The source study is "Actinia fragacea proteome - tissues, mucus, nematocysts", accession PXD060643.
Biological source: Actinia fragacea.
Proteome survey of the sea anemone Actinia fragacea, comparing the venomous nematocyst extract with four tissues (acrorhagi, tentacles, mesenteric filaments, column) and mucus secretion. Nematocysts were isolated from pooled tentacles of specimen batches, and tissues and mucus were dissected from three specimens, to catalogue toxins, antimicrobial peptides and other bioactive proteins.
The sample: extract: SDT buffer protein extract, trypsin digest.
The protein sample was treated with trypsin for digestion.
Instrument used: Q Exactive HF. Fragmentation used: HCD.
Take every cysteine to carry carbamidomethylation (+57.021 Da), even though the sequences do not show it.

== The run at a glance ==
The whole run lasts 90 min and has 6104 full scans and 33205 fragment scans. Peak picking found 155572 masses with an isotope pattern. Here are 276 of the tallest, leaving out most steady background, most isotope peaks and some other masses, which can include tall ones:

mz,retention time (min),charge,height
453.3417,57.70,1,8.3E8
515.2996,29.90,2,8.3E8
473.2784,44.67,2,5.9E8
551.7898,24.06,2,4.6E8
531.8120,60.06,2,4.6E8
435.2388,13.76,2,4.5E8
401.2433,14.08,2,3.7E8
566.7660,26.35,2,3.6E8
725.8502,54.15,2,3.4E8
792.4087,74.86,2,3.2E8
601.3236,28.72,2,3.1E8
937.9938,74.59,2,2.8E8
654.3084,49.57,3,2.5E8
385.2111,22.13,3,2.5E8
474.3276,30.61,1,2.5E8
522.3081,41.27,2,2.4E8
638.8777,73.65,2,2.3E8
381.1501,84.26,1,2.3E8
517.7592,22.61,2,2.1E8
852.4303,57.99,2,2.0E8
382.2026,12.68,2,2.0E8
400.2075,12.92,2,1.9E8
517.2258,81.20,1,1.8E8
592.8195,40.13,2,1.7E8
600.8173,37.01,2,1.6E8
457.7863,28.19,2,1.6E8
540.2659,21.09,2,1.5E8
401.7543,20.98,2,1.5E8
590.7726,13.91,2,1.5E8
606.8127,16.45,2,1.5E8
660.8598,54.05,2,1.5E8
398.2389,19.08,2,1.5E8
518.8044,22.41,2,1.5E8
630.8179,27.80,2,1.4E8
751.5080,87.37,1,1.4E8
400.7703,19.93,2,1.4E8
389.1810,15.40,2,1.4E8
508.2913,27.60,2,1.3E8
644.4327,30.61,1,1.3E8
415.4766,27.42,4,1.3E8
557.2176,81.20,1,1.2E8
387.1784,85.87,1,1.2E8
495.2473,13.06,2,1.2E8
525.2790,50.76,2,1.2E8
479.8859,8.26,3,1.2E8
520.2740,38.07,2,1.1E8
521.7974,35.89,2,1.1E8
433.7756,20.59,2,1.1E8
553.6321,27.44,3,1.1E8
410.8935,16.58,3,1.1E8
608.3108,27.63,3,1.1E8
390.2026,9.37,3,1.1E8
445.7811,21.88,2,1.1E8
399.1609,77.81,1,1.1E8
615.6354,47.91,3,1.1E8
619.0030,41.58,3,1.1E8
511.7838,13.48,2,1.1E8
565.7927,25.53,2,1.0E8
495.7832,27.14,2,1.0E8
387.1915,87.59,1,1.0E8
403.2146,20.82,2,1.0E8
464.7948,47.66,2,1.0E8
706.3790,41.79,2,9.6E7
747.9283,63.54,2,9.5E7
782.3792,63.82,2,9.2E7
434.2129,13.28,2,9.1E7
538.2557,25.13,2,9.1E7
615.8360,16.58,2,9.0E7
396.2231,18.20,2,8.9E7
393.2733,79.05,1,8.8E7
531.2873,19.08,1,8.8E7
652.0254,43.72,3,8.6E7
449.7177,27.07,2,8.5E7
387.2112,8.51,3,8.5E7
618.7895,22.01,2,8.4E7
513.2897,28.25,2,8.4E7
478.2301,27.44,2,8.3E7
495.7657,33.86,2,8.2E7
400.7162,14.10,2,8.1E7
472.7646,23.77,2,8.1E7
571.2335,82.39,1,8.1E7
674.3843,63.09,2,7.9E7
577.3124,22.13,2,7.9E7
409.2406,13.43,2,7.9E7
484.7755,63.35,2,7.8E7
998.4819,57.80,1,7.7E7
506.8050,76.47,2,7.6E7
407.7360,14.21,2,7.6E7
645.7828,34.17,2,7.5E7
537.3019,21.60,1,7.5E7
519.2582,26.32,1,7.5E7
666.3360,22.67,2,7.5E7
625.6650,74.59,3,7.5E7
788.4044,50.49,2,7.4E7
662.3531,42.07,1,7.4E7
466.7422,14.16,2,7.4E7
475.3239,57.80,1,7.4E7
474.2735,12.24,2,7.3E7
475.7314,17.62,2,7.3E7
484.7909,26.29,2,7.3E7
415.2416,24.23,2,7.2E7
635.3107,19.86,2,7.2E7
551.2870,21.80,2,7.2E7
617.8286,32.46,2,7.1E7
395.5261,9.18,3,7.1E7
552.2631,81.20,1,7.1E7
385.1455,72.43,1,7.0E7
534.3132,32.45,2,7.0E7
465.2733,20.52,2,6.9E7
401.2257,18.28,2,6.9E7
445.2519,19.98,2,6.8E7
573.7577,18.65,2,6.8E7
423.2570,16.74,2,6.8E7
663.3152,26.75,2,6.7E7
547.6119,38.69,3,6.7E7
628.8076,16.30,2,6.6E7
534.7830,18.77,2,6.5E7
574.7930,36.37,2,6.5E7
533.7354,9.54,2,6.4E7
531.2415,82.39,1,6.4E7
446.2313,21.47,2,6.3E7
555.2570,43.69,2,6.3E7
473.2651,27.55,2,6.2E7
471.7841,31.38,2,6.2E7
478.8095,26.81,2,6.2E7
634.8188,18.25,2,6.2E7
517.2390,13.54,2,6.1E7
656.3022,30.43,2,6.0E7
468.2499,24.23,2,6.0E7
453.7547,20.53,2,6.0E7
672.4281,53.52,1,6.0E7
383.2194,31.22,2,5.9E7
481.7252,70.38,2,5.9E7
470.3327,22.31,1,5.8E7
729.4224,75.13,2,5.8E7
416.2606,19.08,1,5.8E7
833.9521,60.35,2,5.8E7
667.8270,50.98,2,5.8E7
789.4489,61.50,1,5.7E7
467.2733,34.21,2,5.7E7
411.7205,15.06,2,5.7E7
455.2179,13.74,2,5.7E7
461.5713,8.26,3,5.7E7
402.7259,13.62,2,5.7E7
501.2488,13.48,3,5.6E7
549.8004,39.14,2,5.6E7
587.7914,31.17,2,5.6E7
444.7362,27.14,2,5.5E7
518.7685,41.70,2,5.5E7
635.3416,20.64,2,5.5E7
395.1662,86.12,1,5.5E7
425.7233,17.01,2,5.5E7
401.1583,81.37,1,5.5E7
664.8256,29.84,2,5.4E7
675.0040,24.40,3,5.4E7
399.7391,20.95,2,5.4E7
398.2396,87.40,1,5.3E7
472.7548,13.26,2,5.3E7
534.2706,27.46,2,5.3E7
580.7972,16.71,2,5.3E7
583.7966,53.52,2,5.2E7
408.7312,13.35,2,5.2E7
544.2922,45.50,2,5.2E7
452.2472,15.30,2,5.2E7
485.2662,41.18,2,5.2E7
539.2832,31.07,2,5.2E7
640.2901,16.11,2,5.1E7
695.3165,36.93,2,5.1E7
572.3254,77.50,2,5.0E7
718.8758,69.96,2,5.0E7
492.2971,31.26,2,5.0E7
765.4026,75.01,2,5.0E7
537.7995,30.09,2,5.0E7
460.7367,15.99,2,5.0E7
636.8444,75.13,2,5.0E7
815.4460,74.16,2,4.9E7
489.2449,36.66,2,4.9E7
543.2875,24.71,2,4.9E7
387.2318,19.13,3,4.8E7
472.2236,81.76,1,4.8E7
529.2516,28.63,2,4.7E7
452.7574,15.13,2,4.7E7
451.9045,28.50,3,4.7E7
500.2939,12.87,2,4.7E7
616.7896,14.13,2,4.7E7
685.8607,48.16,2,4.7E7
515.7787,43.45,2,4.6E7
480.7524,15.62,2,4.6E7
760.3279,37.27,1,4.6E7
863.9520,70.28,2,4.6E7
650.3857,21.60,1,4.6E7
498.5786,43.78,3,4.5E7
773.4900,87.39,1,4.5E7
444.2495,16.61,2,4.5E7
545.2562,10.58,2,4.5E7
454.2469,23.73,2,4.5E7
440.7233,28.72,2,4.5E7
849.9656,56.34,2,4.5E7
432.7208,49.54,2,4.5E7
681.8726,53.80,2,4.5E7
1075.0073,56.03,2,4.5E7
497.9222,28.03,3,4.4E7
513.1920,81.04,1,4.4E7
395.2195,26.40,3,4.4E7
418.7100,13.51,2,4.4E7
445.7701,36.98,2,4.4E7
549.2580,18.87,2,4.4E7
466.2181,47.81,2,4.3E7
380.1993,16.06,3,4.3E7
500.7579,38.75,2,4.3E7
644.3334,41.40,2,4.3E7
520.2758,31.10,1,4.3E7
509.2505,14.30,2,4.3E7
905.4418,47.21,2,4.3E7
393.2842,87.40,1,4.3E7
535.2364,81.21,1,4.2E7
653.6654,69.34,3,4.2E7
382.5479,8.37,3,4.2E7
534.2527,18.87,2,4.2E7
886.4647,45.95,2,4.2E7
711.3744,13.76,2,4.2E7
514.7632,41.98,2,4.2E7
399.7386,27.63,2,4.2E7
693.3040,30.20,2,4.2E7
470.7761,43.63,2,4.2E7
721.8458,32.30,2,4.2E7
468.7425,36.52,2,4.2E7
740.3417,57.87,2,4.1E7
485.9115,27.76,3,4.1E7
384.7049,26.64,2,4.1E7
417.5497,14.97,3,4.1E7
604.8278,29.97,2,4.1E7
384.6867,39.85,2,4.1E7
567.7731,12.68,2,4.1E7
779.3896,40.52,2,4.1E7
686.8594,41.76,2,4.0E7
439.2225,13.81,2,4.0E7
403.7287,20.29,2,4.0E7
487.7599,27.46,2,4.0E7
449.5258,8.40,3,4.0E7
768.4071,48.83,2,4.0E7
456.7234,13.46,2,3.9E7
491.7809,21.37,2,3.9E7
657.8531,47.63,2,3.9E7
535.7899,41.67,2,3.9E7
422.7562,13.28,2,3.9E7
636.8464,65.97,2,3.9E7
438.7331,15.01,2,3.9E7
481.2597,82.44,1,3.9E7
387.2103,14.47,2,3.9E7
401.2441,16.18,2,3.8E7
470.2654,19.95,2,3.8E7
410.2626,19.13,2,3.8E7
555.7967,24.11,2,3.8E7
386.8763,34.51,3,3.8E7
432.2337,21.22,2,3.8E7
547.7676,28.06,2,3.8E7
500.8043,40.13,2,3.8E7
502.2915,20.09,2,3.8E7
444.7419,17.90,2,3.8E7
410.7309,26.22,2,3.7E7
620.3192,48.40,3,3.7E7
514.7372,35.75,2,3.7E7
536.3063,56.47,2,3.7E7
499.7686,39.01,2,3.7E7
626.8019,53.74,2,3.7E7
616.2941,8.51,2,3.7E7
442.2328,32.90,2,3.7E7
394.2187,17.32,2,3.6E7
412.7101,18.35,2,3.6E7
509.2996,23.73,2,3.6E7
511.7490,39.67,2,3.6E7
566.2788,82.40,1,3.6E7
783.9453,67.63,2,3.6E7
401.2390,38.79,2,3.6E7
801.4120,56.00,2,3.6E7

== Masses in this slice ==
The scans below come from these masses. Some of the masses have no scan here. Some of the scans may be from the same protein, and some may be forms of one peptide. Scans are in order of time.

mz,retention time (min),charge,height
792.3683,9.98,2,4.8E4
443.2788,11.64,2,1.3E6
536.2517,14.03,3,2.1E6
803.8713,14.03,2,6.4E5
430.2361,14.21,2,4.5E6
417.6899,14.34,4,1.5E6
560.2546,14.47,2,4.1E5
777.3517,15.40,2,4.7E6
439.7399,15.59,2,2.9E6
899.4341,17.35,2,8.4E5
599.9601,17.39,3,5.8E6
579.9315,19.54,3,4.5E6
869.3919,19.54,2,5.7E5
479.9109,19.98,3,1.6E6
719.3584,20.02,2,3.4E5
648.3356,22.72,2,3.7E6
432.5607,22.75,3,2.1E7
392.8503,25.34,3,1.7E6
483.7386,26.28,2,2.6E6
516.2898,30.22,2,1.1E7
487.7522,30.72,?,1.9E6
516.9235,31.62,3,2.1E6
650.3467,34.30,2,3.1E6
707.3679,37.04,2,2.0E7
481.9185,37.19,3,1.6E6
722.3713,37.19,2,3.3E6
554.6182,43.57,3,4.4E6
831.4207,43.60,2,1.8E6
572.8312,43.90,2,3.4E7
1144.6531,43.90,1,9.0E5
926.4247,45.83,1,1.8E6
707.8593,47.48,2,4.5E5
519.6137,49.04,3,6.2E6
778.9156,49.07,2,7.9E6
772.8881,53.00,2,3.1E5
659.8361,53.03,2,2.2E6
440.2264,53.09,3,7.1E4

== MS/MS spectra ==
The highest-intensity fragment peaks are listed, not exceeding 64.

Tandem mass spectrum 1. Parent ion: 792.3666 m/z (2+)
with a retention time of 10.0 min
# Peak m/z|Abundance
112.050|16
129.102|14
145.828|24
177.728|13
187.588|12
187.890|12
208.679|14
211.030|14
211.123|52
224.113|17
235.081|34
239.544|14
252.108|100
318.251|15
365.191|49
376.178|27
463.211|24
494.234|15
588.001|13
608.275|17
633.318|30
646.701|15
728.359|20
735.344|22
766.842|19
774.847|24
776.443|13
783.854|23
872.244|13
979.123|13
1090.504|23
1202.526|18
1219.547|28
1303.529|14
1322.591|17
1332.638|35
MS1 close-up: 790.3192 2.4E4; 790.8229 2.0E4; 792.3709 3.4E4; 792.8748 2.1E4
Interpretation: NHLENTNQGLSNDK - strong
Protein: Major antigen-like (LOC116302485, A0A6P8ILG1, Actinia tenebrosa)
Matched peaks: 129.102 -> y1-H2O | 224.113 -> a2 | 235.081 -> b2-NH3 | 252.108 -> b2 | 365.191 -> b3 | 376.178 -> y3 | 463.211 -> y4 | 494.234 -> b4 | 608.275 -> b5 | 633.318 -> y6 | 735.344 -> y13++ | 783.854 -> p-NH3++ | 1090.504 -> y10 | 1202.526 -> y11-NH3 | 1219.547 -> y11 | 1322.591 -> b12 | 1332.638 -> y12

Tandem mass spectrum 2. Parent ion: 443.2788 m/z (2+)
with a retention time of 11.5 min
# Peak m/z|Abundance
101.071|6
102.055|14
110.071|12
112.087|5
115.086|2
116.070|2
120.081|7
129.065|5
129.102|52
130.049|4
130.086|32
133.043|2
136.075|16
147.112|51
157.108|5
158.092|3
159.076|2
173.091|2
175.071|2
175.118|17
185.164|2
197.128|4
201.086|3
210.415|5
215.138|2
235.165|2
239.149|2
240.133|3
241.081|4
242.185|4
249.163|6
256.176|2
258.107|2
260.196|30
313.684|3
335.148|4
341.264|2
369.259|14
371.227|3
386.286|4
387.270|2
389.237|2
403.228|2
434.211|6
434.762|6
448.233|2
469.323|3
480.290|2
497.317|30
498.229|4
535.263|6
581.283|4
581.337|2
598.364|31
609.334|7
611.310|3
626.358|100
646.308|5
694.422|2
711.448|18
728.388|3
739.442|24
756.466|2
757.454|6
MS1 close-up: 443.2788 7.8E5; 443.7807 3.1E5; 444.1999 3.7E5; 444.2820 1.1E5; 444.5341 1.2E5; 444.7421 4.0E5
Interpretation: RVIQELK - very strong
Protein: Major antigen-like (LOC116302485, A0A6P8ILG1, Actinia tenebrosa)
Matched peaks: 101.071 -> imm Q | 102.055 -> imm E | 112.087 -> imm R-NH3 | 129.102 -> y1-H2O | 130.086 -> y1-NH3 | 147.112 -> y1 | 239.149 -> b2-NH3 | 242.185 -> y2-H2O | 249.163 -> b4++ | 256.176 -> b2 | 258.107 -> internal-QE | 260.196 -> y2 | 313.684 -> b5++ | 341.264 -> a3 | 369.259 -> b3 | 371.227 -> y3-H2O | 389.237 -> y3 | 434.762 -> p-NH3++ | 469.323 -> a4 | 480.290 -> b4-NH3 | 497.317 -> b4 | 598.364 -> a5 | 609.334 -> b5-NH3 | 626.358 -> b5 | 711.448 -> a6 | 739.442 -> b6
Apparently also in the isolation window: RPEDIVR [z=2] - 175.118 -> y1 | 387.270 -> y3 | 498.229 -> b4 | 611.310 -> b5 | 728.388 -> y6

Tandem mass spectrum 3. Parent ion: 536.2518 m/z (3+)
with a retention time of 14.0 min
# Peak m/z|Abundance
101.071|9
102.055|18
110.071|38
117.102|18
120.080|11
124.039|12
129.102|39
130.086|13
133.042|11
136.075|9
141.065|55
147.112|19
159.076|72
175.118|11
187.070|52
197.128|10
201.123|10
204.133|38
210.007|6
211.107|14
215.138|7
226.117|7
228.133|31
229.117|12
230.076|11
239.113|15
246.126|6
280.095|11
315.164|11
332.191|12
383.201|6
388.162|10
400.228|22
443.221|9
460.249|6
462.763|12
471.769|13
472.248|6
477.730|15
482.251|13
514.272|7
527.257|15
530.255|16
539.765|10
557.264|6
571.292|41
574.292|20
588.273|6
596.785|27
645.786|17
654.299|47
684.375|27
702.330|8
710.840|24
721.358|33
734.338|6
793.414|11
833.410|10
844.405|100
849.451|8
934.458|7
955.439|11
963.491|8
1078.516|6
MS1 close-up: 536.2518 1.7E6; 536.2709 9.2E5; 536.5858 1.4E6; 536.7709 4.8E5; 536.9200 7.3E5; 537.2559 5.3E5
Interpretation: GEIDNDNKFNQQGK - very strong
Protein: Major antigen-like (LOC116302485, A0A6P8ILG1, Actinia tenebrosa)
Matched peaks: 101.071 -> imm Q | 102.055 -> imm E | 120.080 -> imm F | 129.102 -> y1-H2O | 130.086 -> y1-NH3 | 147.112 -> y1 | 159.076 -> a2 | 187.070 -> b2 | 201.123 -> internal-ID-CO | 204.133 -> y2 | 229.117 -> internal-ID | 230.076 -> internal-DN | 315.164 -> y3-NH3 | 332.191 -> y3 | 443.221 -> y4-NH3 | 460.249 -> y4 | 482.251 -> y8++ | 539.765 -> y9++ | 557.264 -> y5-NH3 | 574.292 -> y5 | 588.273 -> y10-NH3++ | 596.785 -> y10++ | 645.786 -> y11-NH3++ | 654.299 -> y11++ | 702.330 -> y12-NH3++ | 710.840 -> y12++ | 721.358 -> y6 | 849.451 -> y7 | 963.491 -> y8 | 1078.516 -> y9

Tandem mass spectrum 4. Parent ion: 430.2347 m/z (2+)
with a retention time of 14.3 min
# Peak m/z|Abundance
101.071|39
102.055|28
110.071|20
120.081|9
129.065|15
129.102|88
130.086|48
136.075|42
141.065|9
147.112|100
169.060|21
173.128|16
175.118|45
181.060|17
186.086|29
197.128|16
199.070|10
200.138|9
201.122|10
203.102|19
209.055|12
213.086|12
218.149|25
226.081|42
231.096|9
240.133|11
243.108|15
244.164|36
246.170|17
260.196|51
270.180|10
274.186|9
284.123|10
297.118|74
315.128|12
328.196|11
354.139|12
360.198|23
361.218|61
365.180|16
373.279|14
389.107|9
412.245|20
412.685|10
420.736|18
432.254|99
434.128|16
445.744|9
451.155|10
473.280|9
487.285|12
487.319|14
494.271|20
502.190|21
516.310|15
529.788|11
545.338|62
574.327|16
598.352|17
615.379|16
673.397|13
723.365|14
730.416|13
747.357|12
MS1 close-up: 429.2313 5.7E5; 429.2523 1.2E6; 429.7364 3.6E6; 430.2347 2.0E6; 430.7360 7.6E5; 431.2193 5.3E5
Interpretation: EGQLASVR - very strong
Protein: Major antigen-like (LOC116302485, A0A6P8ILG1, Actinia tenebrosa)
Matched peaks: 101.071 -> imm Q | 102.055 -> a1 | 169.060 -> b2-H2O | 175.118 -> y1 | 274.186 -> y2 | 297.118 -> b3-H2O | 315.128 -> b3 | 328.196 -> y6-H2O++ | 361.218 -> y3 | 432.254 -> y4 | 545.338 -> y5 | 673.397 -> y6 | 730.416 -> y7

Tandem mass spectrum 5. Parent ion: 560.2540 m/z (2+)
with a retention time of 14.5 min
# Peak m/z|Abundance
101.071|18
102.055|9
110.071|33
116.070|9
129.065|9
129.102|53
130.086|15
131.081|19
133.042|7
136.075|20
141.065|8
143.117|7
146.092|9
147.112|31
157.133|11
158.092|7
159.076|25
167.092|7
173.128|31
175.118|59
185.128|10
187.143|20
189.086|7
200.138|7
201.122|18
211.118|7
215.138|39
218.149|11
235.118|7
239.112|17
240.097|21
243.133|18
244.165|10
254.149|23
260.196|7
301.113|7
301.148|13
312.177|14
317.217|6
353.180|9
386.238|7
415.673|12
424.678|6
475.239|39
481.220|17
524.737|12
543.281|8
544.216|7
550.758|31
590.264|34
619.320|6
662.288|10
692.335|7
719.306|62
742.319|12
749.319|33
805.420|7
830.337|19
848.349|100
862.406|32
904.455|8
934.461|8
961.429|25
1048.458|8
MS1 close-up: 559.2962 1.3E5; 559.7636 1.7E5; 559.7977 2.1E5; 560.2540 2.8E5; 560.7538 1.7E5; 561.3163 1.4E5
Interpretation: ASLEEDYHR - very strong
Protein: Major antigen-like (LOC116302485, A0A6P8ILG1, Actinia tenebrosa)
Matched peaks: 102.055 -> imm E | 110.071 -> imm H | 131.081 -> a2 | 136.075 -> imm Y | 141.065 -> b2-H2O | 158.092 -> y1-NH3 | 159.076 -> b2 | 173.128 -> internal-SL-CO | 175.118 -> y1 | 201.122 -> internal-SL | 215.138 -> internal-LE-CO | 243.133 -> internal-LE | 244.165 -> a3 | 254.149 -> b3-H2O | 312.177 -> y2 | 415.673 -> y6-H2O++ | 424.678 -> y6++ | 475.239 -> y3 | 481.220 -> y7++ | 524.737 -> y8++ | 590.264 -> y4 | 719.306 -> y5 | 830.337 -> y6-H2O | 848.349 -> y6 | 961.429 -> y7 | 1048.458 -> y8

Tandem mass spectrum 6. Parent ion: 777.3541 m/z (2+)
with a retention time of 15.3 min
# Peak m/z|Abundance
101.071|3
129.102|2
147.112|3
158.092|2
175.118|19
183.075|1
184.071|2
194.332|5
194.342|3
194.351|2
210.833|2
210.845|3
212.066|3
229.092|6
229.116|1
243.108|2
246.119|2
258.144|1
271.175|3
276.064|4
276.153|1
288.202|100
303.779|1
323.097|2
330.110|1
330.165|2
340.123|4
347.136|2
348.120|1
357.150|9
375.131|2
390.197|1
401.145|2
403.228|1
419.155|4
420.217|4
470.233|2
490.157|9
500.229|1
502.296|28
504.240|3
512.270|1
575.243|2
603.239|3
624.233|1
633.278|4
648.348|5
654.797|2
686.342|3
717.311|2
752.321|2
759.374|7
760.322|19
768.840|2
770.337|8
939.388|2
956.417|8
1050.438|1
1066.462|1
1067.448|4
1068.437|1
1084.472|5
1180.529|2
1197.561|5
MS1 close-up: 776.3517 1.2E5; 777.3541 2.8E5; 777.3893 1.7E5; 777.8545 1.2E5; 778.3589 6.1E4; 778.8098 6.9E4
Interpretation: NNQLQWHENNEK - very strong
Protein: Major antigen-like (LOC116302485, A0A6P8ILG1, Actinia tenebrosa)
Matched peaks: 101.071 -> imm Q | 129.102 -> y1-H2O | 147.112 -> y1 | 212.066 -> b2-NH3 | 229.092 -> b2 | 258.144 -> y2-H2O | 276.153 -> y2 | 340.123 -> b3-NH3 | 357.150 -> b3 | 390.197 -> y3 | 470.233 -> b4 | 504.240 -> y4 | 633.278 -> y5 | 654.797 -> y10-NH3++ | 752.321 -> y6-H2O | 768.840 -> p-NH3++ | 770.337 -> y6 | 939.388 -> y7-NH3 | 956.417 -> y7 | 1066.462 -> y8-H2O | 1067.448 -> y8-NH3 | 1084.472 -> y8 | 1180.529 -> y9-NH3 | 1197.561 -> y9

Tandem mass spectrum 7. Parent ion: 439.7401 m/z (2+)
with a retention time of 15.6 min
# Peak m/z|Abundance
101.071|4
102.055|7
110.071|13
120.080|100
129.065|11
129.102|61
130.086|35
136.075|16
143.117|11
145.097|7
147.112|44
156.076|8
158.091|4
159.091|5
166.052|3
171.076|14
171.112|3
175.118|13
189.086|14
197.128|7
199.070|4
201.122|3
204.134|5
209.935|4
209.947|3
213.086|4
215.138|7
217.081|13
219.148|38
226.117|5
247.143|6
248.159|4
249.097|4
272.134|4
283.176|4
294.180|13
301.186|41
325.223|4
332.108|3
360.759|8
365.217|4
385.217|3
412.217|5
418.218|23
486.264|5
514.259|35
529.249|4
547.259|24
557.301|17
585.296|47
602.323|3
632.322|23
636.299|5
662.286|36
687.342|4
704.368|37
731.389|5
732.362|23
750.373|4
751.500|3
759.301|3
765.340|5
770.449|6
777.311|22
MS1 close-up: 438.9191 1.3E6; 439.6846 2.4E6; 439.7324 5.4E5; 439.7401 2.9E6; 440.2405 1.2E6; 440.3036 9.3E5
Interpretation: RDLEAFK - strong
Protein: Major antigen-like (LOC116302485, A0A6P8ILG1, Actinia tenebrosa)
Matched peaks: 102.055 -> imm E | 120.080 -> imm F | 129.102 -> y1-H2O | 130.086 -> y1-NH3 | 147.112 -> y1 | 272.134 -> b2 | 294.180 -> y2 | 365.217 -> y3 | 385.217 -> b3 | 486.264 -> a4 | 514.259 -> b4 | 557.301 -> a5 | 585.296 -> b5 | 704.368 -> a6 | 732.362 -> b6

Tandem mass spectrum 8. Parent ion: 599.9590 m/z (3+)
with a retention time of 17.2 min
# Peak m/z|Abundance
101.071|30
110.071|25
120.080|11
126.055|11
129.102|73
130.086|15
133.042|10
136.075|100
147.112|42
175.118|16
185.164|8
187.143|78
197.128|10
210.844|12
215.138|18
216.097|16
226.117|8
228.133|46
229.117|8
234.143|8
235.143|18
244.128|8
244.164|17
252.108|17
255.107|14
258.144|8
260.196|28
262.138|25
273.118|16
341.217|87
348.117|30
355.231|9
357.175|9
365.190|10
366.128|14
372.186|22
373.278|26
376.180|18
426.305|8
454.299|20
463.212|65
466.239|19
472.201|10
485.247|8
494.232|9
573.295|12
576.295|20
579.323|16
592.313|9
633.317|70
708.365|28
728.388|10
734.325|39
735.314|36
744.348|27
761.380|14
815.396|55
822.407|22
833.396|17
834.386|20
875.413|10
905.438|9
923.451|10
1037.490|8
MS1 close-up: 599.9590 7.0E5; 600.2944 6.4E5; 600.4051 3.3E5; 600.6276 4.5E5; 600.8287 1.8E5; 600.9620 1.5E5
Relative to scan 1, this peptide measures about 214.14 Da heavier. Recurring here: that scan's y3, y4 and y6. Shifted by that mass: that scan's b2 to 466.239 (b4 here), b3 to 579.323 (b5 here), b4 to 708.365 (b6 here), b5 to 822.407 (b7 here).
Interpretation: TINHLENTNQGLSNDK - very strong
Protein: Major antigen-like (LOC116302485, A0A6P8ILG1, Actinia tenebrosa)
Matched peaks: 101.071 -> imm Q | 110.071 -> imm H | 129.102 -> y1-H2O | 130.086 -> y1-NH3 | 147.112 -> y1 | 187.143 -> a2 | 197.128 -> b2-H2O | 215.138 -> b2 | 244.128 -> y2-H2O | 258.144 -> internal-GLS | 262.138 -> y2 | 357.175 -> internal-LEN | 365.190 -> internal-INH | 372.186 -> y7-H2O++ | 376.180 -> y3 | 463.212 -> y4 | 466.239 -> b4 | 494.232 -> internal-NHLE | 576.295 -> y5 | 579.323 -> b5 | 633.317 -> y6 | 708.365 -> b6 | 744.348 -> y7-NH3 | 761.380 -> y7 | 822.407 -> b7 | 875.413 -> y8 | 905.438 -> b8-H2O | 923.451 -> b8 | 1037.490 -> b9

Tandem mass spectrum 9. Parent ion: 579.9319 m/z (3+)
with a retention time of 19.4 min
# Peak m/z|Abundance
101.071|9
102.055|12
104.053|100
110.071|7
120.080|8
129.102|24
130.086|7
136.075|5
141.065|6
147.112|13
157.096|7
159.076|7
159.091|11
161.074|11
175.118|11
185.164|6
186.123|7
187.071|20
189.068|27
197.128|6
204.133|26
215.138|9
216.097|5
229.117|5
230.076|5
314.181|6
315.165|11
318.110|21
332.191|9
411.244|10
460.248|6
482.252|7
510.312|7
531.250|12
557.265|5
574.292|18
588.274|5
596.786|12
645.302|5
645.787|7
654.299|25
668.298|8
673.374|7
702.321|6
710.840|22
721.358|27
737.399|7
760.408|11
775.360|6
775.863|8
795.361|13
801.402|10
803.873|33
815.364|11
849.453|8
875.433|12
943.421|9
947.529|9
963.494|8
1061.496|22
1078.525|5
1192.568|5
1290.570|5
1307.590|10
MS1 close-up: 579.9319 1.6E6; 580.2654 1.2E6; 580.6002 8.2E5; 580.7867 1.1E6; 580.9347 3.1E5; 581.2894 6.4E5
Relative to scan 3, this peptide measures about 131.04 Da heavier. Shared peaks include scan 3's y6, y7, y8, y8++, y9, y10++, y11++ and y12++. Moved by the same mass: that scan's b2 to 318.110 (b3 here).
Interpretation: MGEIDNDNKFNQQGK - very strong
Protein: Major antigen-like (LOC116302485, A0A6P8ILG1, Actinia tenebrosa)
Matched peaks: 101.071 -> imm Q | 102.055 -> imm E | 104.053 -> imm M | 120.080 -> imm F | 129.102 -> y1-H2O | 130.086 -> y1-NH3 | 147.112 -> y1 | 159.076 -> internal-GE-CO | 161.074 -> a2 | 186.123 -> y2-H2O | 187.071 -> internal-GE | 189.068 -> b2 | 204.133 -> y2 | 229.117 -> internal-ID | 230.076 -> internal-DN | 314.181 -> y3-H2O | 315.165 -> y3-NH3 | 318.110 -> b3 | 332.191 -> y3 | 460.248 -> y4 | 482.252 -> y8++ | 531.250 -> y9-NH3++ | 557.265 -> y5-NH3 | 574.292 -> y5 | 588.274 -> y10-NH3++ | 596.786 -> y10++ | 645.787 -> y11-NH3++ | 654.299 -> y11++ | 702.321 -> y12-NH3++ | 710.840 -> y12++ | 721.358 -> y6 | 775.360 -> y13++ | 775.863 -> y13++ 13C | 795.361 -> y14-NH3++ | 803.873 -> y14++ | 849.453 -> y7 | 963.494 -> y8 | 1061.496 -> y9-NH3 | 1078.525 -> y9 | 1192.568 -> y10 | 1290.570 -> y11-NH3 | 1307.590 -> y11

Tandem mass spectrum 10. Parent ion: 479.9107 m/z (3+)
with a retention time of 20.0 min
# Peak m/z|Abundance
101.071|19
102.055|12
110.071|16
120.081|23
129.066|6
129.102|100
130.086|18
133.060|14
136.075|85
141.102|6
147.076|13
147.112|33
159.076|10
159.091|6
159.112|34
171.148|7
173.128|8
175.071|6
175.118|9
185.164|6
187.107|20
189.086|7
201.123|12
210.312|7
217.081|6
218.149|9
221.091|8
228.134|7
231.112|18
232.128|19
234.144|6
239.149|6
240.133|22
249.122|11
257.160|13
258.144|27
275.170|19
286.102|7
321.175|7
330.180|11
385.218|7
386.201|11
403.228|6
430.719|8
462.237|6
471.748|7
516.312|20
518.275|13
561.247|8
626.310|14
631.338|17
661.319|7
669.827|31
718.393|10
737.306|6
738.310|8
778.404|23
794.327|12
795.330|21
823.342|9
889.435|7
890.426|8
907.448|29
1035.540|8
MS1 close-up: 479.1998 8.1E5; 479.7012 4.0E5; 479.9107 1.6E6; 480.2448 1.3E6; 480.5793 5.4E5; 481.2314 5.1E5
Interpretation: VSSEKEFDLQQK - very strong
Protein: Major antigen-like (LOC116302485, A0A6P8ILG1, Actinia tenebrosa)
Matched peaks: 101.071 -> imm Q | 102.055 -> imm E | 120.081 -> imm F | 129.102 -> y1-H2O | 130.086 -> y1-NH3 | 147.112 -> y1 | 159.112 -> a2 | 187.107 -> b2 | 257.160 -> y2-H2O | 258.144 -> y2-NH3 | 275.170 -> y2 | 385.218 -> y3-H2O | 386.201 -> y3-NH3 | 403.228 -> y3 | 516.312 -> y4 | 518.275 -> y8++ | 626.310 -> y10++ | 631.338 -> y5 | 661.319 -> y11-NH3++ | 669.827 -> y11++ | 778.404 -> y6 | 889.435 -> y7-H2O | 890.426 -> y7-NH3 | 907.448 -> y7 | 1035.540 -> y8

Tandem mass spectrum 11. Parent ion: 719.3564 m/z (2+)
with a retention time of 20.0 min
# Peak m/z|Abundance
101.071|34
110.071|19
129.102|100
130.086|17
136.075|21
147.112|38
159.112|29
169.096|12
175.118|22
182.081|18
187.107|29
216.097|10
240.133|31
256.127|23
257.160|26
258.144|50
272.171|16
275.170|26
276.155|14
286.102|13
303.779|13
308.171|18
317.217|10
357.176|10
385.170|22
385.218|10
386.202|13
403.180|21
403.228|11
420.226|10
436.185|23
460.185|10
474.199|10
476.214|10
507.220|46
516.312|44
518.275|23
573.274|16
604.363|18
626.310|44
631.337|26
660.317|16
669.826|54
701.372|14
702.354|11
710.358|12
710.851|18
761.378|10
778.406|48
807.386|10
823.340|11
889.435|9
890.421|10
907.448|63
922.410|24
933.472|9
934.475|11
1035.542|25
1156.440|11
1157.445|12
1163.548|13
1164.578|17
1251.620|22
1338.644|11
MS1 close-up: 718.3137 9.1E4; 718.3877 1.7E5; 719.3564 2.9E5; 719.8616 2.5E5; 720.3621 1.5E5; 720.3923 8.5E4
The same neutral mass as scan 10, at another charge and at about the same time. Shared peaks include that scan's y4, y5, y6, y7, y8, y8++, y10++ and y11++.
Interpretation: VSSEKEFDLQQK - strong
Protein: Major antigen-like (LOC116302485, A0A6P8ILG1, Actinia tenebrosa)
Matched peaks: 101.071 -> imm Q | 129.102 -> y1-H2O | 130.086 -> y1-NH3 | 147.112 -> y1 | 159.112 -> a2 | 169.096 -> b2-H2O | 187.107 -> b2 | 256.127 -> b3-H2O | 257.160 -> y2-H2O | 258.144 -> y2-NH3 | 275.170 -> y2 | 357.176 -> internal-DLQ | 385.170 -> b4-H2O | 385.218 -> y3-H2O | 386.202 -> y3-NH3 | 403.180 -> b4 | 403.228 -> y3 | 516.312 -> y4 | 518.275 -> y8++ | 573.274 -> b10-H2O++ | 626.310 -> y10++ | 631.337 -> y5 | 660.317 -> b6 | 669.826 -> y11++ | 710.358 -> p-H2O++ | 710.851 -> p-NH3++ | 761.378 -> y6-NH3 | 778.406 -> y6 | 807.386 -> b7 | 889.435 -> y7-H2O | 890.421 -> y7-NH3 | 907.448 -> y7 | 922.410 -> b8 | 1035.542 -> y8 | 1163.548 -> b10 | 1164.578 -> y9 | 1251.620 -> y10 | 1338.644 -> y11

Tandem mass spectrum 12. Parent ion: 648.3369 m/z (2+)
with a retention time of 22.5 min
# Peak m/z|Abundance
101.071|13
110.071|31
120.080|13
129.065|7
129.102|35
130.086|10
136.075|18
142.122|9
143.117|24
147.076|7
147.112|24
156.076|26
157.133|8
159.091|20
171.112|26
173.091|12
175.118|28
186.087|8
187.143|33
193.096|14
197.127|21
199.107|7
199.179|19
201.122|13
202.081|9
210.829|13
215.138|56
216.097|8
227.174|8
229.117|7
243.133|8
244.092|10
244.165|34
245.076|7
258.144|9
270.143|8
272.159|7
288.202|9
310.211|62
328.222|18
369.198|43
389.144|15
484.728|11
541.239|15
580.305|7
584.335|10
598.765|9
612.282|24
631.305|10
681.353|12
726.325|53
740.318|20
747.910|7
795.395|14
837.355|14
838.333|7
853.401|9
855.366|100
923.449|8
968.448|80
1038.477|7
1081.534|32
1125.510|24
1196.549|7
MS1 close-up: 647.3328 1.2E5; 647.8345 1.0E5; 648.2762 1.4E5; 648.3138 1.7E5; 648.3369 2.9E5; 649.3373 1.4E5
Interpretation: LTIIENAGDGHR - very strong
Protein: Major antigen-like (LOC116302485, A0A6P8ILG1, Actinia tenebrosa)
Matched peaks: 101.071 -> internal-AG-CO | 110.071 -> imm H | 129.065 -> internal-AG | 175.118 -> y1 | 186.087 -> internal-NA | 187.143 -> a2 | 197.127 -> b2-H2O | 199.179 -> internal-II-CO | 215.138 -> b2 | 216.097 -> internal-EN-CO | 227.174 -> internal-II | 243.133 -> internal-IE | 244.092 -> internal-EN | 310.211 -> b3-H2O | 328.222 -> b3 | 369.198 -> y3 | 484.728 -> y9++ | 612.282 -> y6 | 726.325 -> y7 | 837.355 -> y8-H2O | 838.333 -> y8-NH3 | 855.366 -> y8 | 968.448 -> y9 | 1081.534 -> y10

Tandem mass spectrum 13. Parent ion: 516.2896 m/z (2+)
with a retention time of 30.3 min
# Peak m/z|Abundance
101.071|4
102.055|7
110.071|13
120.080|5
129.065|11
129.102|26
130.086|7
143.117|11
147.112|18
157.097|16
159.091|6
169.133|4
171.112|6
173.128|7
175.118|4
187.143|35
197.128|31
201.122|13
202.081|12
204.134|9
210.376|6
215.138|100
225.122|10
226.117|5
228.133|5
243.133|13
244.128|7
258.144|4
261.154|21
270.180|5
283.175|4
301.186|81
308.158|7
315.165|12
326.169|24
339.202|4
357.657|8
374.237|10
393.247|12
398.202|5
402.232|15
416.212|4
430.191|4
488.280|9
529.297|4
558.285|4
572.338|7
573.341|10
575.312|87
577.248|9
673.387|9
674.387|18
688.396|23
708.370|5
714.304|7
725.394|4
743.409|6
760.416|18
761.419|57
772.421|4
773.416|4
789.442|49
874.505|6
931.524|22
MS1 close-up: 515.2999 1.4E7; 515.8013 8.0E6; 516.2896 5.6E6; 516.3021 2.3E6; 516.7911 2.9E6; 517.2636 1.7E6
Interpretation: EITISNLNK - very strong
Protein: Major antigen-like (LOC116302485, A0A6P8ILG1, Actinia tenebrosa)
Matched peaks: 102.055 -> a1 | 129.102 -> y1-H2O | 130.086 -> y1-NH3 | 147.112 -> y1 | 173.128 -> internal-IS-CO | 201.122 -> internal-IS | 202.081 -> internal-SN | 215.138 -> a2 | 225.122 -> b2-H2O | 228.133 -> internal-NL | 243.133 -> b2 | 244.128 -> y2-NH3 | 261.154 -> y2 | 315.165 -> internal-ISN | 326.169 -> b3-H2O | 374.237 -> y3 | 416.212 -> internal-TISN | 488.280 -> y4 | 558.285 -> y5-NH3 | 575.312 -> y5 | 688.396 -> y6 | 772.421 -> y7-NH3 | 789.442 -> y7

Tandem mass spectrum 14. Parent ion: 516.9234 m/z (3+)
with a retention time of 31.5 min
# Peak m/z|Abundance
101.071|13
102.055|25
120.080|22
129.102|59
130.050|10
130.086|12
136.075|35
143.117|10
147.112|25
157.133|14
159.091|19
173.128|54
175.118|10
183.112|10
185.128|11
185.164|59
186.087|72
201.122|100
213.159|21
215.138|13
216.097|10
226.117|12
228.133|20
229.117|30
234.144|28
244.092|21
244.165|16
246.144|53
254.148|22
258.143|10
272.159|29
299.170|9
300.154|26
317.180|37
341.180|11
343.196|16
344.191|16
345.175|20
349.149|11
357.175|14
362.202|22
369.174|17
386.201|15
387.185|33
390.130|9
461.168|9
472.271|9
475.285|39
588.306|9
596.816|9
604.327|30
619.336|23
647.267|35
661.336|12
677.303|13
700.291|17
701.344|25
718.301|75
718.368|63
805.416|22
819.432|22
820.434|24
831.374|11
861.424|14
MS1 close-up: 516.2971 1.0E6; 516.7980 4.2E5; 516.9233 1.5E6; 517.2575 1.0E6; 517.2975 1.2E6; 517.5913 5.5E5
Interpretation: KEMEEALNELQSK - very strong
Protein: Major antigen-like (LOC116302485, A0A6P8ILG1, Actinia tenebrosa)
Matched peaks: 101.071 -> imm Q | 102.055 -> imm E | 129.102 -> y1-H2O | 130.086 -> y1-NH3 | 147.112 -> y1 | 234.144 -> y2 | 258.143 -> b2 | 299.170 -> internal-ALN | 344.191 -> y3-H2O | 345.175 -> y3-NH3 | 357.175 -> internal-LNE | 362.202 -> y3 | 390.130 -> internal-EME | 461.168 -> internal-MEEA | 475.285 -> y4 | 604.327 -> y5 | 647.267 -> b5 | 700.291 -> b6-H2O | 701.344 -> y6-NH3 | 718.301 -> b6 | 718.368 -> y6

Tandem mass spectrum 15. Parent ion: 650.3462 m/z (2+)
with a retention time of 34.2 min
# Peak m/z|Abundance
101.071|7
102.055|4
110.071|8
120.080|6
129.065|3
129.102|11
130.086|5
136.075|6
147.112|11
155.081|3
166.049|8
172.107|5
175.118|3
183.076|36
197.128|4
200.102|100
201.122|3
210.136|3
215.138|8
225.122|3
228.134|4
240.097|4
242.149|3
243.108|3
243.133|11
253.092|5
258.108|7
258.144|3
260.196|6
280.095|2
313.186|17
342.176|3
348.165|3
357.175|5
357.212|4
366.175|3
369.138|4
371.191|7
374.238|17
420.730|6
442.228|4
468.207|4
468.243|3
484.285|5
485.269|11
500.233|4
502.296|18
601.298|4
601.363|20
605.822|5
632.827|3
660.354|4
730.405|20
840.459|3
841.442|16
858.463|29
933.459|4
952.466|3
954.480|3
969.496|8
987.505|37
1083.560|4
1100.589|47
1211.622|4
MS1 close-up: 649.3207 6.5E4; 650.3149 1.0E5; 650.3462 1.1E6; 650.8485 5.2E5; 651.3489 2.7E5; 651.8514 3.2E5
Interpretation: AQLEQEVQNLK - very strong
Protein: Major antigen-like (LOC116302485, A0A6P8ILG1, Actinia tenebrosa)
Matched peaks: 101.071 -> imm Q | 102.055 -> imm E | 129.102 -> y1-H2O | 130.086 -> y1-NH3 | 147.112 -> y1 | 172.107 -> a2 | 183.076 -> b2-NH3 | 200.102 -> b2 | 215.138 -> internal-LE-CO | 225.122 -> internal-LE-H2O | 228.134 -> internal-VQ | 240.097 -> internal-EQ-H2O | 242.149 -> internal-QL | 243.108 -> internal-QN | 243.133 -> internal-LE | 258.108 -> internal-EQ | 260.196 -> y2 | 313.186 -> b3 | 342.176 -> internal-VQN | 357.175 -> internal-QEV | 357.212 -> y3-NH3 | 371.191 -> internal-QLE | 374.238 -> y3 | 420.730 -> y7-H2O++ | 442.228 -> b4 | 484.285 -> y4-H2O | 485.269 -> y4-NH3 | 500.233 -> internal-LEQE | 502.296 -> y4 | 601.363 -> y5 | 605.822 -> y10-H2O++ | 730.405 -> y6 | 840.459 -> y7-H2O | 841.442 -> y7-NH3 | 858.463 -> y7 | 969.496 -> y8-H2O | 987.505 -> y8 | 1083.560 -> y9-NH3 | 1100.589 -> y9 | 1211.622 -> y10-NH3

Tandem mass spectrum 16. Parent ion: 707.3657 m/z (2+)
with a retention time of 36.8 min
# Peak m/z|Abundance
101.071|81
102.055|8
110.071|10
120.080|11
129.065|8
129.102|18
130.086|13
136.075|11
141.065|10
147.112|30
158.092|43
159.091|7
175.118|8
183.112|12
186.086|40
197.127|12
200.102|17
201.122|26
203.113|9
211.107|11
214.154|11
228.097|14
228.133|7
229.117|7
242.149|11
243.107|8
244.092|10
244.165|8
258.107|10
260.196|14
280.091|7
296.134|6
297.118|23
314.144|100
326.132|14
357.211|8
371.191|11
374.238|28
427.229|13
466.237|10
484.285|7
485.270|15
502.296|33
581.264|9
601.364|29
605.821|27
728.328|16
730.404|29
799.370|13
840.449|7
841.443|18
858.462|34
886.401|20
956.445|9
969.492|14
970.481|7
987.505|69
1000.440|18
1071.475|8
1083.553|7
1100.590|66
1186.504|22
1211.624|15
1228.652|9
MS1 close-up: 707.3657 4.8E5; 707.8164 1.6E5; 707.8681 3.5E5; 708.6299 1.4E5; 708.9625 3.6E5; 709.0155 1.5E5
Relative to scan 15, this peptide measures about 114.04 Da heavier. The peaks in common include that scan's y2, y3, y4, y5, y6, y7, y8 and y9. Shifted by that mass: scan 15's b2 to 314.144 (b3 here), b3 to 427.229 (b4 here).
Interpretation: NAQLEQEVQNLK - very strong
Protein: Major antigen-like (LOC116302485, A0A6P8ILG1, Actinia tenebrosa)
Matched peaks: 101.071 -> imm Q | 102.055 -> imm E | 129.102 -> y1-H2O | 130.086 -> y1-NH3 | 147.112 -> y1 | 158.092 -> a2 | 186.086 -> b2 | 200.102 -> internal-AQ | 201.122 -> internal-EV-CO | 211.107 -> internal-EV-H2O | 214.154 -> internal-QL-CO | 228.133 -> internal-VQ | 229.117 -> internal-EV | 242.149 -> internal-QL | 243.107 -> internal-QN | 258.107 -> internal-EQ | 260.196 -> y2 | 296.134 -> b3-H2O | 297.118 -> b3-NH3 | 314.144 -> b3 | 357.211 -> y3-NH3 | 371.191 -> internal-QLE | 374.238 -> y3 | 427.229 -> b4 | 484.285 -> y4-H2O | 485.270 -> y4-NH3 | 502.296 -> y4 | 601.364 -> y5 | 605.821 -> y10-H2O++ | 730.404 -> y6 | 840.449 -> y7-H2O | 841.443 -> y7-NH3 | 858.462 -> y7 | 969.492 -> y8-H2O | 970.481 -> y8-NH3 | 987.505 -> y8 | 1100.590 -> y9 | 1211.624 -> y10-NH3 | 1228.652 -> y10

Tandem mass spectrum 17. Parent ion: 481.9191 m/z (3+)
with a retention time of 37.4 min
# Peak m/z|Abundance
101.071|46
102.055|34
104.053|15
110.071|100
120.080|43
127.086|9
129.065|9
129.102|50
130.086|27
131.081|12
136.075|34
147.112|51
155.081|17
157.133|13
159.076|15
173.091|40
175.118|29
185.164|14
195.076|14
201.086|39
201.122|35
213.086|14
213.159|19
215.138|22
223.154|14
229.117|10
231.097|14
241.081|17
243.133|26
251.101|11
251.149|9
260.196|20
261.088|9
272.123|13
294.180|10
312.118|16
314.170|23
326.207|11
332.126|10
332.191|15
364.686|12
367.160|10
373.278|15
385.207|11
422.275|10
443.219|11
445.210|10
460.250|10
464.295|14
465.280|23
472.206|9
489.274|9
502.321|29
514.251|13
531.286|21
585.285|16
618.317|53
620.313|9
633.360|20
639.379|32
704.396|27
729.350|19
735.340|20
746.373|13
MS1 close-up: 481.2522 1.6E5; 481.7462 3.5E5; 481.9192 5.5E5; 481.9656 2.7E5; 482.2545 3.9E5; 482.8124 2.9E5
Interpretation: AELEAALQSAQNAK - very strong
Protein: Major antigen-like (LOC116302485, A0A6P8ILG1, Actinia tenebrosa)
Matched peaks: 101.071 -> imm Q | 102.055 -> imm E | 129.102 -> y1-H2O | 130.086 -> y1-NH3 | 147.112 -> y1 | 173.091 -> a2 | 201.086 -> b2 | 201.122 -> y2-NH3 | 272.123 -> internal-EAA | 314.170 -> b3 | 332.191 -> y3 | 364.686 -> y7-H2O++ | 385.207 -> internal-LEAA | 460.250 -> y4 | 514.251 -> b5 | 531.286 -> y5 | 585.285 -> b6 | 618.317 -> y6 | 729.350 -> y7-NH3 | 746.373 -> y7

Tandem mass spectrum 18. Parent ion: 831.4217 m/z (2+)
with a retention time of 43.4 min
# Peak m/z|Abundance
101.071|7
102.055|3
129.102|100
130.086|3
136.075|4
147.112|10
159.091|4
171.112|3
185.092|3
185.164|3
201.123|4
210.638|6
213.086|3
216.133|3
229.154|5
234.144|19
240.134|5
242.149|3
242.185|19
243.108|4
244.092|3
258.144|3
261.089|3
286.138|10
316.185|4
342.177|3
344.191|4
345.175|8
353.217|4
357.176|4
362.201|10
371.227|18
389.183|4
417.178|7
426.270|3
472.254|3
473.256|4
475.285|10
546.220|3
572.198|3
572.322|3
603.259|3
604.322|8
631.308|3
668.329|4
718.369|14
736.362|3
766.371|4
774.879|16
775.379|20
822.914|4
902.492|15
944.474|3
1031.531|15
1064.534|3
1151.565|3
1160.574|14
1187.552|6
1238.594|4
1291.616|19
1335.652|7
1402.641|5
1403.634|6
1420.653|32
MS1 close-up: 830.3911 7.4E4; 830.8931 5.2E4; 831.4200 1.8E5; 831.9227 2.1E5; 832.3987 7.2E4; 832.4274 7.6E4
Compared with scan 14, the neutral mass is about 113.08 Da heavier. Recurring here: that scan's y1, y2, y3, y4, y5 and y6. Moved by the same mass: that scan's b2 to 371.227 (b3 here).
Interpretation: IKEMEEALNELQSK - very strong
Protein: Major antigen-like (LOC116302485, A0A6P8ILG1, Actinia tenebrosa)
Matched peaks: 101.071 -> imm Q | 102.055 -> imm E | 129.102 -> y1-H2O | 130.086 -> y1-NH3 | 147.112 -> y1 | 216.133 -> y2-H2O | 234.144 -> y2 | 240.134 -> internal-KE-H2O | 242.149 -> internal-LQ | 242.185 -> b2 | 244.092 -> internal-NE | 258.144 -> internal-KE | 261.089 -> internal-EM | 344.191 -> y3-H2O | 345.175 -> y3-NH3 | 353.217 -> b3-H2O | 357.176 -> internal-LNE | 362.201 -> y3 | 371.227 -> b3 | 389.183 -> internal-KEM | 475.285 -> y4 | 604.322 -> y5 | 631.308 -> b5 | 718.369 -> y6 | 766.371 -> y13-NH3++ | 774.879 -> y13++ | 775.379 -> y13++ 13C | 822.914 -> p-NH3++ | 902.492 -> y8 | 944.474 -> b8 | 1031.531 -> y9 | 1160.574 -> y10 | 1187.552 -> b10 | 1291.616 -> y11 | 1402.641 -> y12-H2O | 1403.634 -> y12-NH3 | 1420.653 -> y12

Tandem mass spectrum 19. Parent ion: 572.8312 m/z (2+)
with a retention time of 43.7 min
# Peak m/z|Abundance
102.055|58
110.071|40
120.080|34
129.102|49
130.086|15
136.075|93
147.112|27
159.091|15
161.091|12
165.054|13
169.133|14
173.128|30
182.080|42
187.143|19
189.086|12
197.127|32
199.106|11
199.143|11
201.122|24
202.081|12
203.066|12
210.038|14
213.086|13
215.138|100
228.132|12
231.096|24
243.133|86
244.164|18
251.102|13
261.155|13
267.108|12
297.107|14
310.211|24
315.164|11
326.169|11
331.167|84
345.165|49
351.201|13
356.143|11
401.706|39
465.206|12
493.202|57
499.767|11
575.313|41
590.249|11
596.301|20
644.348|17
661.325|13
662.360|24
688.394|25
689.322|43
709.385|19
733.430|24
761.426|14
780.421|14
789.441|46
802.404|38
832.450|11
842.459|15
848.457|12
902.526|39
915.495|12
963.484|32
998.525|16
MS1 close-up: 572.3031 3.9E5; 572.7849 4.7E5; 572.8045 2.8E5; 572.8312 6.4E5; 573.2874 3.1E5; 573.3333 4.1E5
Against scan 13, the neutral mass is about 113.08 Da heavier. The peaks in common include scan 13's y1, y2, y5, y6 and y7.
Interpretation: LEITISNLNK - very strong
Protein: Major antigen-like (LOC116302485, A0A6P8ILG1, Actinia tenebrosa)
Matched peaks: 102.055 -> imm E | 129.102 -> y1-H2O | 130.086 -> y1-NH3 | 147.112 -> y1 | 215.138 -> a2 | 243.133 -> b2 | 261.155 -> y2 | 315.164 -> internal-ISN | 575.313 -> y5 | 688.394 -> y6 | 789.441 -> y7 | 902.526 -> y8

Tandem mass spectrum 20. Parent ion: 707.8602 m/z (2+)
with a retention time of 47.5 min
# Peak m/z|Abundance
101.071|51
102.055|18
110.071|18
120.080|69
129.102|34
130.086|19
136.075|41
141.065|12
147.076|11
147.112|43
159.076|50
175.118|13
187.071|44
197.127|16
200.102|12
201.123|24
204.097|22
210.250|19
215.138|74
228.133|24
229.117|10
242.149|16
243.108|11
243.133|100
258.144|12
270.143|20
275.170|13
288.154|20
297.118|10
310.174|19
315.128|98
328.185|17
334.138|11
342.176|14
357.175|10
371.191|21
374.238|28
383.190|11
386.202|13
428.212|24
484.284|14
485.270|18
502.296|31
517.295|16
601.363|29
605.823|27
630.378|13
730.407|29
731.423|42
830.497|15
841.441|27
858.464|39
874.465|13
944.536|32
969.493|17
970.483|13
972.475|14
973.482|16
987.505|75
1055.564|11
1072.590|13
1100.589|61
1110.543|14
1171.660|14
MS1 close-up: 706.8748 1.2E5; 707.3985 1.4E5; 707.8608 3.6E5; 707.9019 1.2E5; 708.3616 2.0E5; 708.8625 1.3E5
Against scan 16, this peptide measures about 0.99 Da heavier. Shared peaks include scan 16's y1, y3, y4, y5, y6, y7, y8 and y9. Moved by the same mass: that scan's b2 to 187.071, b3 to 315.128, b4 to 428.212.
Interpretation: N[Deamidated]AQLEQEVQNLK - very strong
Protein: Major antigen-like (LOC116302485, A0A6P8ILG1, Actinia tenebrosa)
Matched peaks: 101.071 -> imm Q | 102.055 -> imm E | 129.102 -> y1-H2O | 130.086 -> y1-NH3 | 147.112 -> y1 | 159.076 -> a2 | 187.071 -> b2 | 200.102 -> internal-AQ | 201.123 -> internal-EV-CO | 215.138 -> internal-LE-CO | 228.133 -> internal-VQ | 229.117 -> internal-EV | 242.149 -> internal-QL | 243.108 -> internal-QN | 243.133 -> internal-LE | 297.118 -> b3-H2O | 315.128 -> b3 | 342.176 -> internal-VQN | 357.175 -> internal-QEV | 371.191 -> internal-QLE | 374.238 -> y3 | 428.212 -> b4 | 484.284 -> y4-H2O | 485.270 -> y4-NH3 | 502.296 -> y4 | 601.363 -> y5 | 605.823 -> y10-H2O++ | 730.407 -> y6 | 841.441 -> y7-NH3 | 858.464 -> y7 | 969.493 -> y8-H2O | 970.483 -> y8-NH3 | 987.505 -> y8 | 1100.589 -> y9

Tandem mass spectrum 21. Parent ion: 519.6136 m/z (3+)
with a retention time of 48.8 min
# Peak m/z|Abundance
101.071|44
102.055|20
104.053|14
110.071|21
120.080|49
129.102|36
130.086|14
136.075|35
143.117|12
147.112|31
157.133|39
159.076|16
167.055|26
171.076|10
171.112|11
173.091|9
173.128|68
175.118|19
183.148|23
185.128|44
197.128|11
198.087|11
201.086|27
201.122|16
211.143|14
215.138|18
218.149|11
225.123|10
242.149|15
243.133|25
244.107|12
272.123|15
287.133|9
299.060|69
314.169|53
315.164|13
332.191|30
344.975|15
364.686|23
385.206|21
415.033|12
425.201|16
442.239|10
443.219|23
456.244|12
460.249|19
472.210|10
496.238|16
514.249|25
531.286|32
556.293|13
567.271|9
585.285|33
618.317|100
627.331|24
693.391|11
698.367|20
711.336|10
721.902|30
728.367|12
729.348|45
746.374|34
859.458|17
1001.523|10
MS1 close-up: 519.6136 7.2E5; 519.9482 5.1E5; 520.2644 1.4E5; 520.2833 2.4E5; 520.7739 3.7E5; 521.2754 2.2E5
Relative to scan 17, this peptide measures about 113.08 Da heavier. The peaks in common include scan 17's y1, y3, y4, y5, y6 and y7. Shifted by that mass: scan 17's b2 to 314.169 (b3 here), b5 to 627.331 (b6 here), b6 to 698.367 (b7 here).
Interpretation: IAELEAALQSAQNAK - very strong
Protein: Major antigen-like (LOC116302485, A0A6P8ILG1, Actinia tenebrosa)
Matched peaks: 101.071 -> imm Q | 102.055 -> imm E | 129.102 -> y1-H2O | 130.086 -> y1-NH3 | 147.112 -> y1 | 157.133 -> a2 | 159.076 -> internal-SA | 173.091 -> internal-AE-CO | 185.128 -> b2 | 201.086 -> internal-AE | 201.122 -> y2-NH3 | 215.138 -> internal-EL-CO | 218.149 -> y2 | 225.123 -> internal-EL-H2O | 242.149 -> internal-LQ | 243.133 -> internal-EL | 272.123 -> internal-EAA | 287.133 -> internal-QSA | 314.169 -> b3 | 315.164 -> y3-NH3 | 332.191 -> y3 | 364.686 -> y7-H2O++ | 385.206 -> internal-LEAA | 442.239 -> y4-H2O | 443.219 -> y4-NH3 | 460.249 -> y4 | 531.286 -> y5 | 556.293 -> b5 | 618.317 -> y6 | 627.331 -> b6 | 698.367 -> b7 | 728.367 -> y7-H2O | 729.348 -> y7-NH3 | 746.374 -> y7 | 859.458 -> y8 | 1001.523 -> y10

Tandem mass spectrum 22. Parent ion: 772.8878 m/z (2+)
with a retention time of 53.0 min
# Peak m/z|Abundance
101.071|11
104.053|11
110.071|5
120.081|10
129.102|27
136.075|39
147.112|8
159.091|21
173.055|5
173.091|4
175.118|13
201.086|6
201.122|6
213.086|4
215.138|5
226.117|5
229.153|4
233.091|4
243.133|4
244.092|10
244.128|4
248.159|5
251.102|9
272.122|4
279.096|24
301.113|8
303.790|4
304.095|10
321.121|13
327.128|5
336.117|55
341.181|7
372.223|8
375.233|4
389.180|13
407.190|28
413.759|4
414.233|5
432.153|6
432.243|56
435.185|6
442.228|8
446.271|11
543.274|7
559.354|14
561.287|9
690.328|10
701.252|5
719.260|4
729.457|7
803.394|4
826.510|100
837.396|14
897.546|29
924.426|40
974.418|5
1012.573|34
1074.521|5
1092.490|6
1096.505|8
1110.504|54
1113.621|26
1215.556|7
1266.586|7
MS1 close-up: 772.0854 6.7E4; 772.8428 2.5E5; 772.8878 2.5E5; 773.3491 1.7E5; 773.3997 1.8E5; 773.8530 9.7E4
Interpretation: MGDQTDAPGIIASLR - very strong
Protein: Major antigen-like (LOC116302485, A0A6P8ILG1, Actinia tenebrosa)
Matched peaks: 101.071 -> imm Q | 104.053 -> imm M | 175.118 -> y1 | 226.117 -> internal-APG | 301.113 -> internal-GDQ | 304.095 -> b3 | 375.233 -> y3 | 413.759 -> y8++ | 432.153 -> b4 | 446.271 -> y4 | 559.354 -> y5 | 701.252 -> b7-H2O | 719.260 -> b7 | 729.457 -> y7 | 826.510 -> y8 | 897.546 -> y9 | 1012.573 -> y10 | 1113.621 -> y11

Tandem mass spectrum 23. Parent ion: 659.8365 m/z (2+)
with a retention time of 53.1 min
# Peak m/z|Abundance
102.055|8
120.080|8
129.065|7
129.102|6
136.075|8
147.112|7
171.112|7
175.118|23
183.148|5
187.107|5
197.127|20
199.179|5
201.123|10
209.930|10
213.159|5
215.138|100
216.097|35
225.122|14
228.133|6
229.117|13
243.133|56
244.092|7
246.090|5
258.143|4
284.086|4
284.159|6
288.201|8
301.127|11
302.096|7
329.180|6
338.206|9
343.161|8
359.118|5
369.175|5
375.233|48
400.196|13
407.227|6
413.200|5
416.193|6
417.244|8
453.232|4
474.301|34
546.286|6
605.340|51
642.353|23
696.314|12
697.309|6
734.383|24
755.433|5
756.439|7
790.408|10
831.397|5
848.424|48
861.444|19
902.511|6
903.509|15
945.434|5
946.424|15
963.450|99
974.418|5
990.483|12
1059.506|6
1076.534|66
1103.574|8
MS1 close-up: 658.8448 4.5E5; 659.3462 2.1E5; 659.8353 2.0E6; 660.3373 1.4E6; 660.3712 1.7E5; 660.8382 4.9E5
Interpretation: ELLDNEMVSLR - very strong
Protein: Major antigen-like (LOC116302485, A0A6P8ILG1, Actinia tenebrosa)
Matched peaks: 102.055 -> a1 | 175.118 -> y1 | 187.107 -> internal-VS | 201.123 -> internal-SL | 215.138 -> a2 | 216.097 -> internal-NE-CO | 225.122 -> b2-H2O | 229.117 -> internal-LD | 243.133 -> b2 | 244.092 -> internal-NE | 288.201 -> y2 | 338.206 -> b3-H2O | 343.161 -> internal-LDN | 359.118 -> internal-DNE | 375.233 -> y3 | 453.232 -> b4-H2O | 474.301 -> y4 | 605.340 -> y5 | 696.314 -> b6-H2O | 734.383 -> y6 | 831.397 -> y7-NH3 | 848.424 -> y7 | 945.434 -> y8-H2O | 946.424 -> y8-NH3 | 963.450 -> y8 | 1059.506 -> y9-NH3 | 1076.534 -> y9

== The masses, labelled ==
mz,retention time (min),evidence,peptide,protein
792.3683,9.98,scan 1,NHLENTNQGLSNDK,Major antigen-like (A0A6P8ILG1)
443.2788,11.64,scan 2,RVIQELK,Major antigen-like (A0A6P8ILG1)
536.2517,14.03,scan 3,GEIDNDNKFNQQGK,Major antigen-like (A0A6P8ILG1)
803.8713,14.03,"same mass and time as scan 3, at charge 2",GEIDNDNKFNQQGK,Major antigen-like (A0A6P8ILG1)
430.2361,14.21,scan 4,EGQLASVR,Major antigen-like (A0A6P8ILG1)
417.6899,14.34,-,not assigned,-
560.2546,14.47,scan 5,ASLEEDYHR,Major antigen-like (A0A6P8ILG1)
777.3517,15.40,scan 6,NNQLQWHENNEK,Major antigen-like (A0A6P8ILG1)
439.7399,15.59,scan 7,RDLEAFK,Major antigen-like (A0A6P8ILG1)
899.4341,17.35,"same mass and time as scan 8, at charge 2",TINHLENTNQGLSNDK,Major antigen-like (A0A6P8ILG1)
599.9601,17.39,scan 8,TINHLENTNQGLSNDK,Major antigen-like (A0A6P8ILG1)
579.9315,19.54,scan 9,MGEIDNDNKFNQQGK,Major antigen-like (A0A6P8ILG1)
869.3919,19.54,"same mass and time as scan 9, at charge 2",MGEIDNDNKFNQQGK,Major antigen-like (A0A6P8ILG1)
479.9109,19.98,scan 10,VSSEKEFDLQQK,Major antigen-like (A0A6P8ILG1)
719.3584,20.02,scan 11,VSSEKEFDLQQK,Major antigen-like (A0A6P8ILG1)
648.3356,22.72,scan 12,LTIIENAGDGHR,Major antigen-like (A0A6P8ILG1)
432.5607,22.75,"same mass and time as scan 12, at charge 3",LTIIENAGDGHR,Major antigen-like (A0A6P8ILG1)
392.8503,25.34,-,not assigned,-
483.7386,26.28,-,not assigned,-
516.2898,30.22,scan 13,EITISNLNK,Major antigen-like (A0A6P8ILG1)
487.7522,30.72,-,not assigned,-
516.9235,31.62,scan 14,KEMEEALNELQSK,Major antigen-like (A0A6P8ILG1)
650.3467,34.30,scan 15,AQLEQEVQNLK,Major antigen-like (A0A6P8ILG1)
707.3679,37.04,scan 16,NAQLEQEVQNLK,Major antigen-like (A0A6P8ILG1)
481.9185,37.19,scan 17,AELEAALQSAQNAK,Major antigen-like (A0A6P8ILG1)
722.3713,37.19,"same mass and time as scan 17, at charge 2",AELEAALQSAQNAK,Major antigen-like (A0A6P8ILG1)
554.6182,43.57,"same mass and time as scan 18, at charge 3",IKEMEEALNELQSK,Major antigen-like (A0A6P8ILG1)
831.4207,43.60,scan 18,IKEMEEALNELQSK,Major antigen-like (A0A6P8ILG1)
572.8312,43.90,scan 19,LEITISNLNK,Major antigen-like (A0A6P8ILG1)
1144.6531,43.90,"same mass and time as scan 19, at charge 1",LEITISNLNK,Major antigen-like (A0A6P8ILG1)
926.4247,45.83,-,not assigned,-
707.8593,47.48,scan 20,N[Deamidated]AQLEQEVQNLK,Major antigen-like (A0A6P8ILG1)
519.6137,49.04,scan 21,IAELEAALQSAQNAK,Major antigen-like (A0A6P8ILG1)
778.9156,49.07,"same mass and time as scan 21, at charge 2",IAELEAALQSAQNAK,Major antigen-like (A0A6P8ILG1)
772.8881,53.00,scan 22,MGDQTDAPGIIASLR,Major antigen-like (A0A6P8ILG1)
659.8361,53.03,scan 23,ELLDNEMVSLR,Major antigen-like (A0A6P8ILG1)
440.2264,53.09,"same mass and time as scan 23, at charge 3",ELLDNEMVSLR,Major antigen-like (A0A6P8ILG1)

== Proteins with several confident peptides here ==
- Scans 1, 2, 3, 4, 5, 6, 7, 8, 9, 10, 11, 12, 13, 14, 15, 16, 17, 18, 19, 20, 21, 22 and 23: 21 peptides of Major antigen-like (LOC116302485, A0A6P8ILG1, Actinia tenebrosa). These scans cover residues 1094-1101, 1205-1214, 1287-1293, 1566-1577, 1603-1614, 1706-1712, 1718-1732, 1806-1814, 1865-1876, 2067-2077, 2108-2121, 2136-2147, 2206-2220, 2460-2475 and 2639-2653 of its 2835 residues.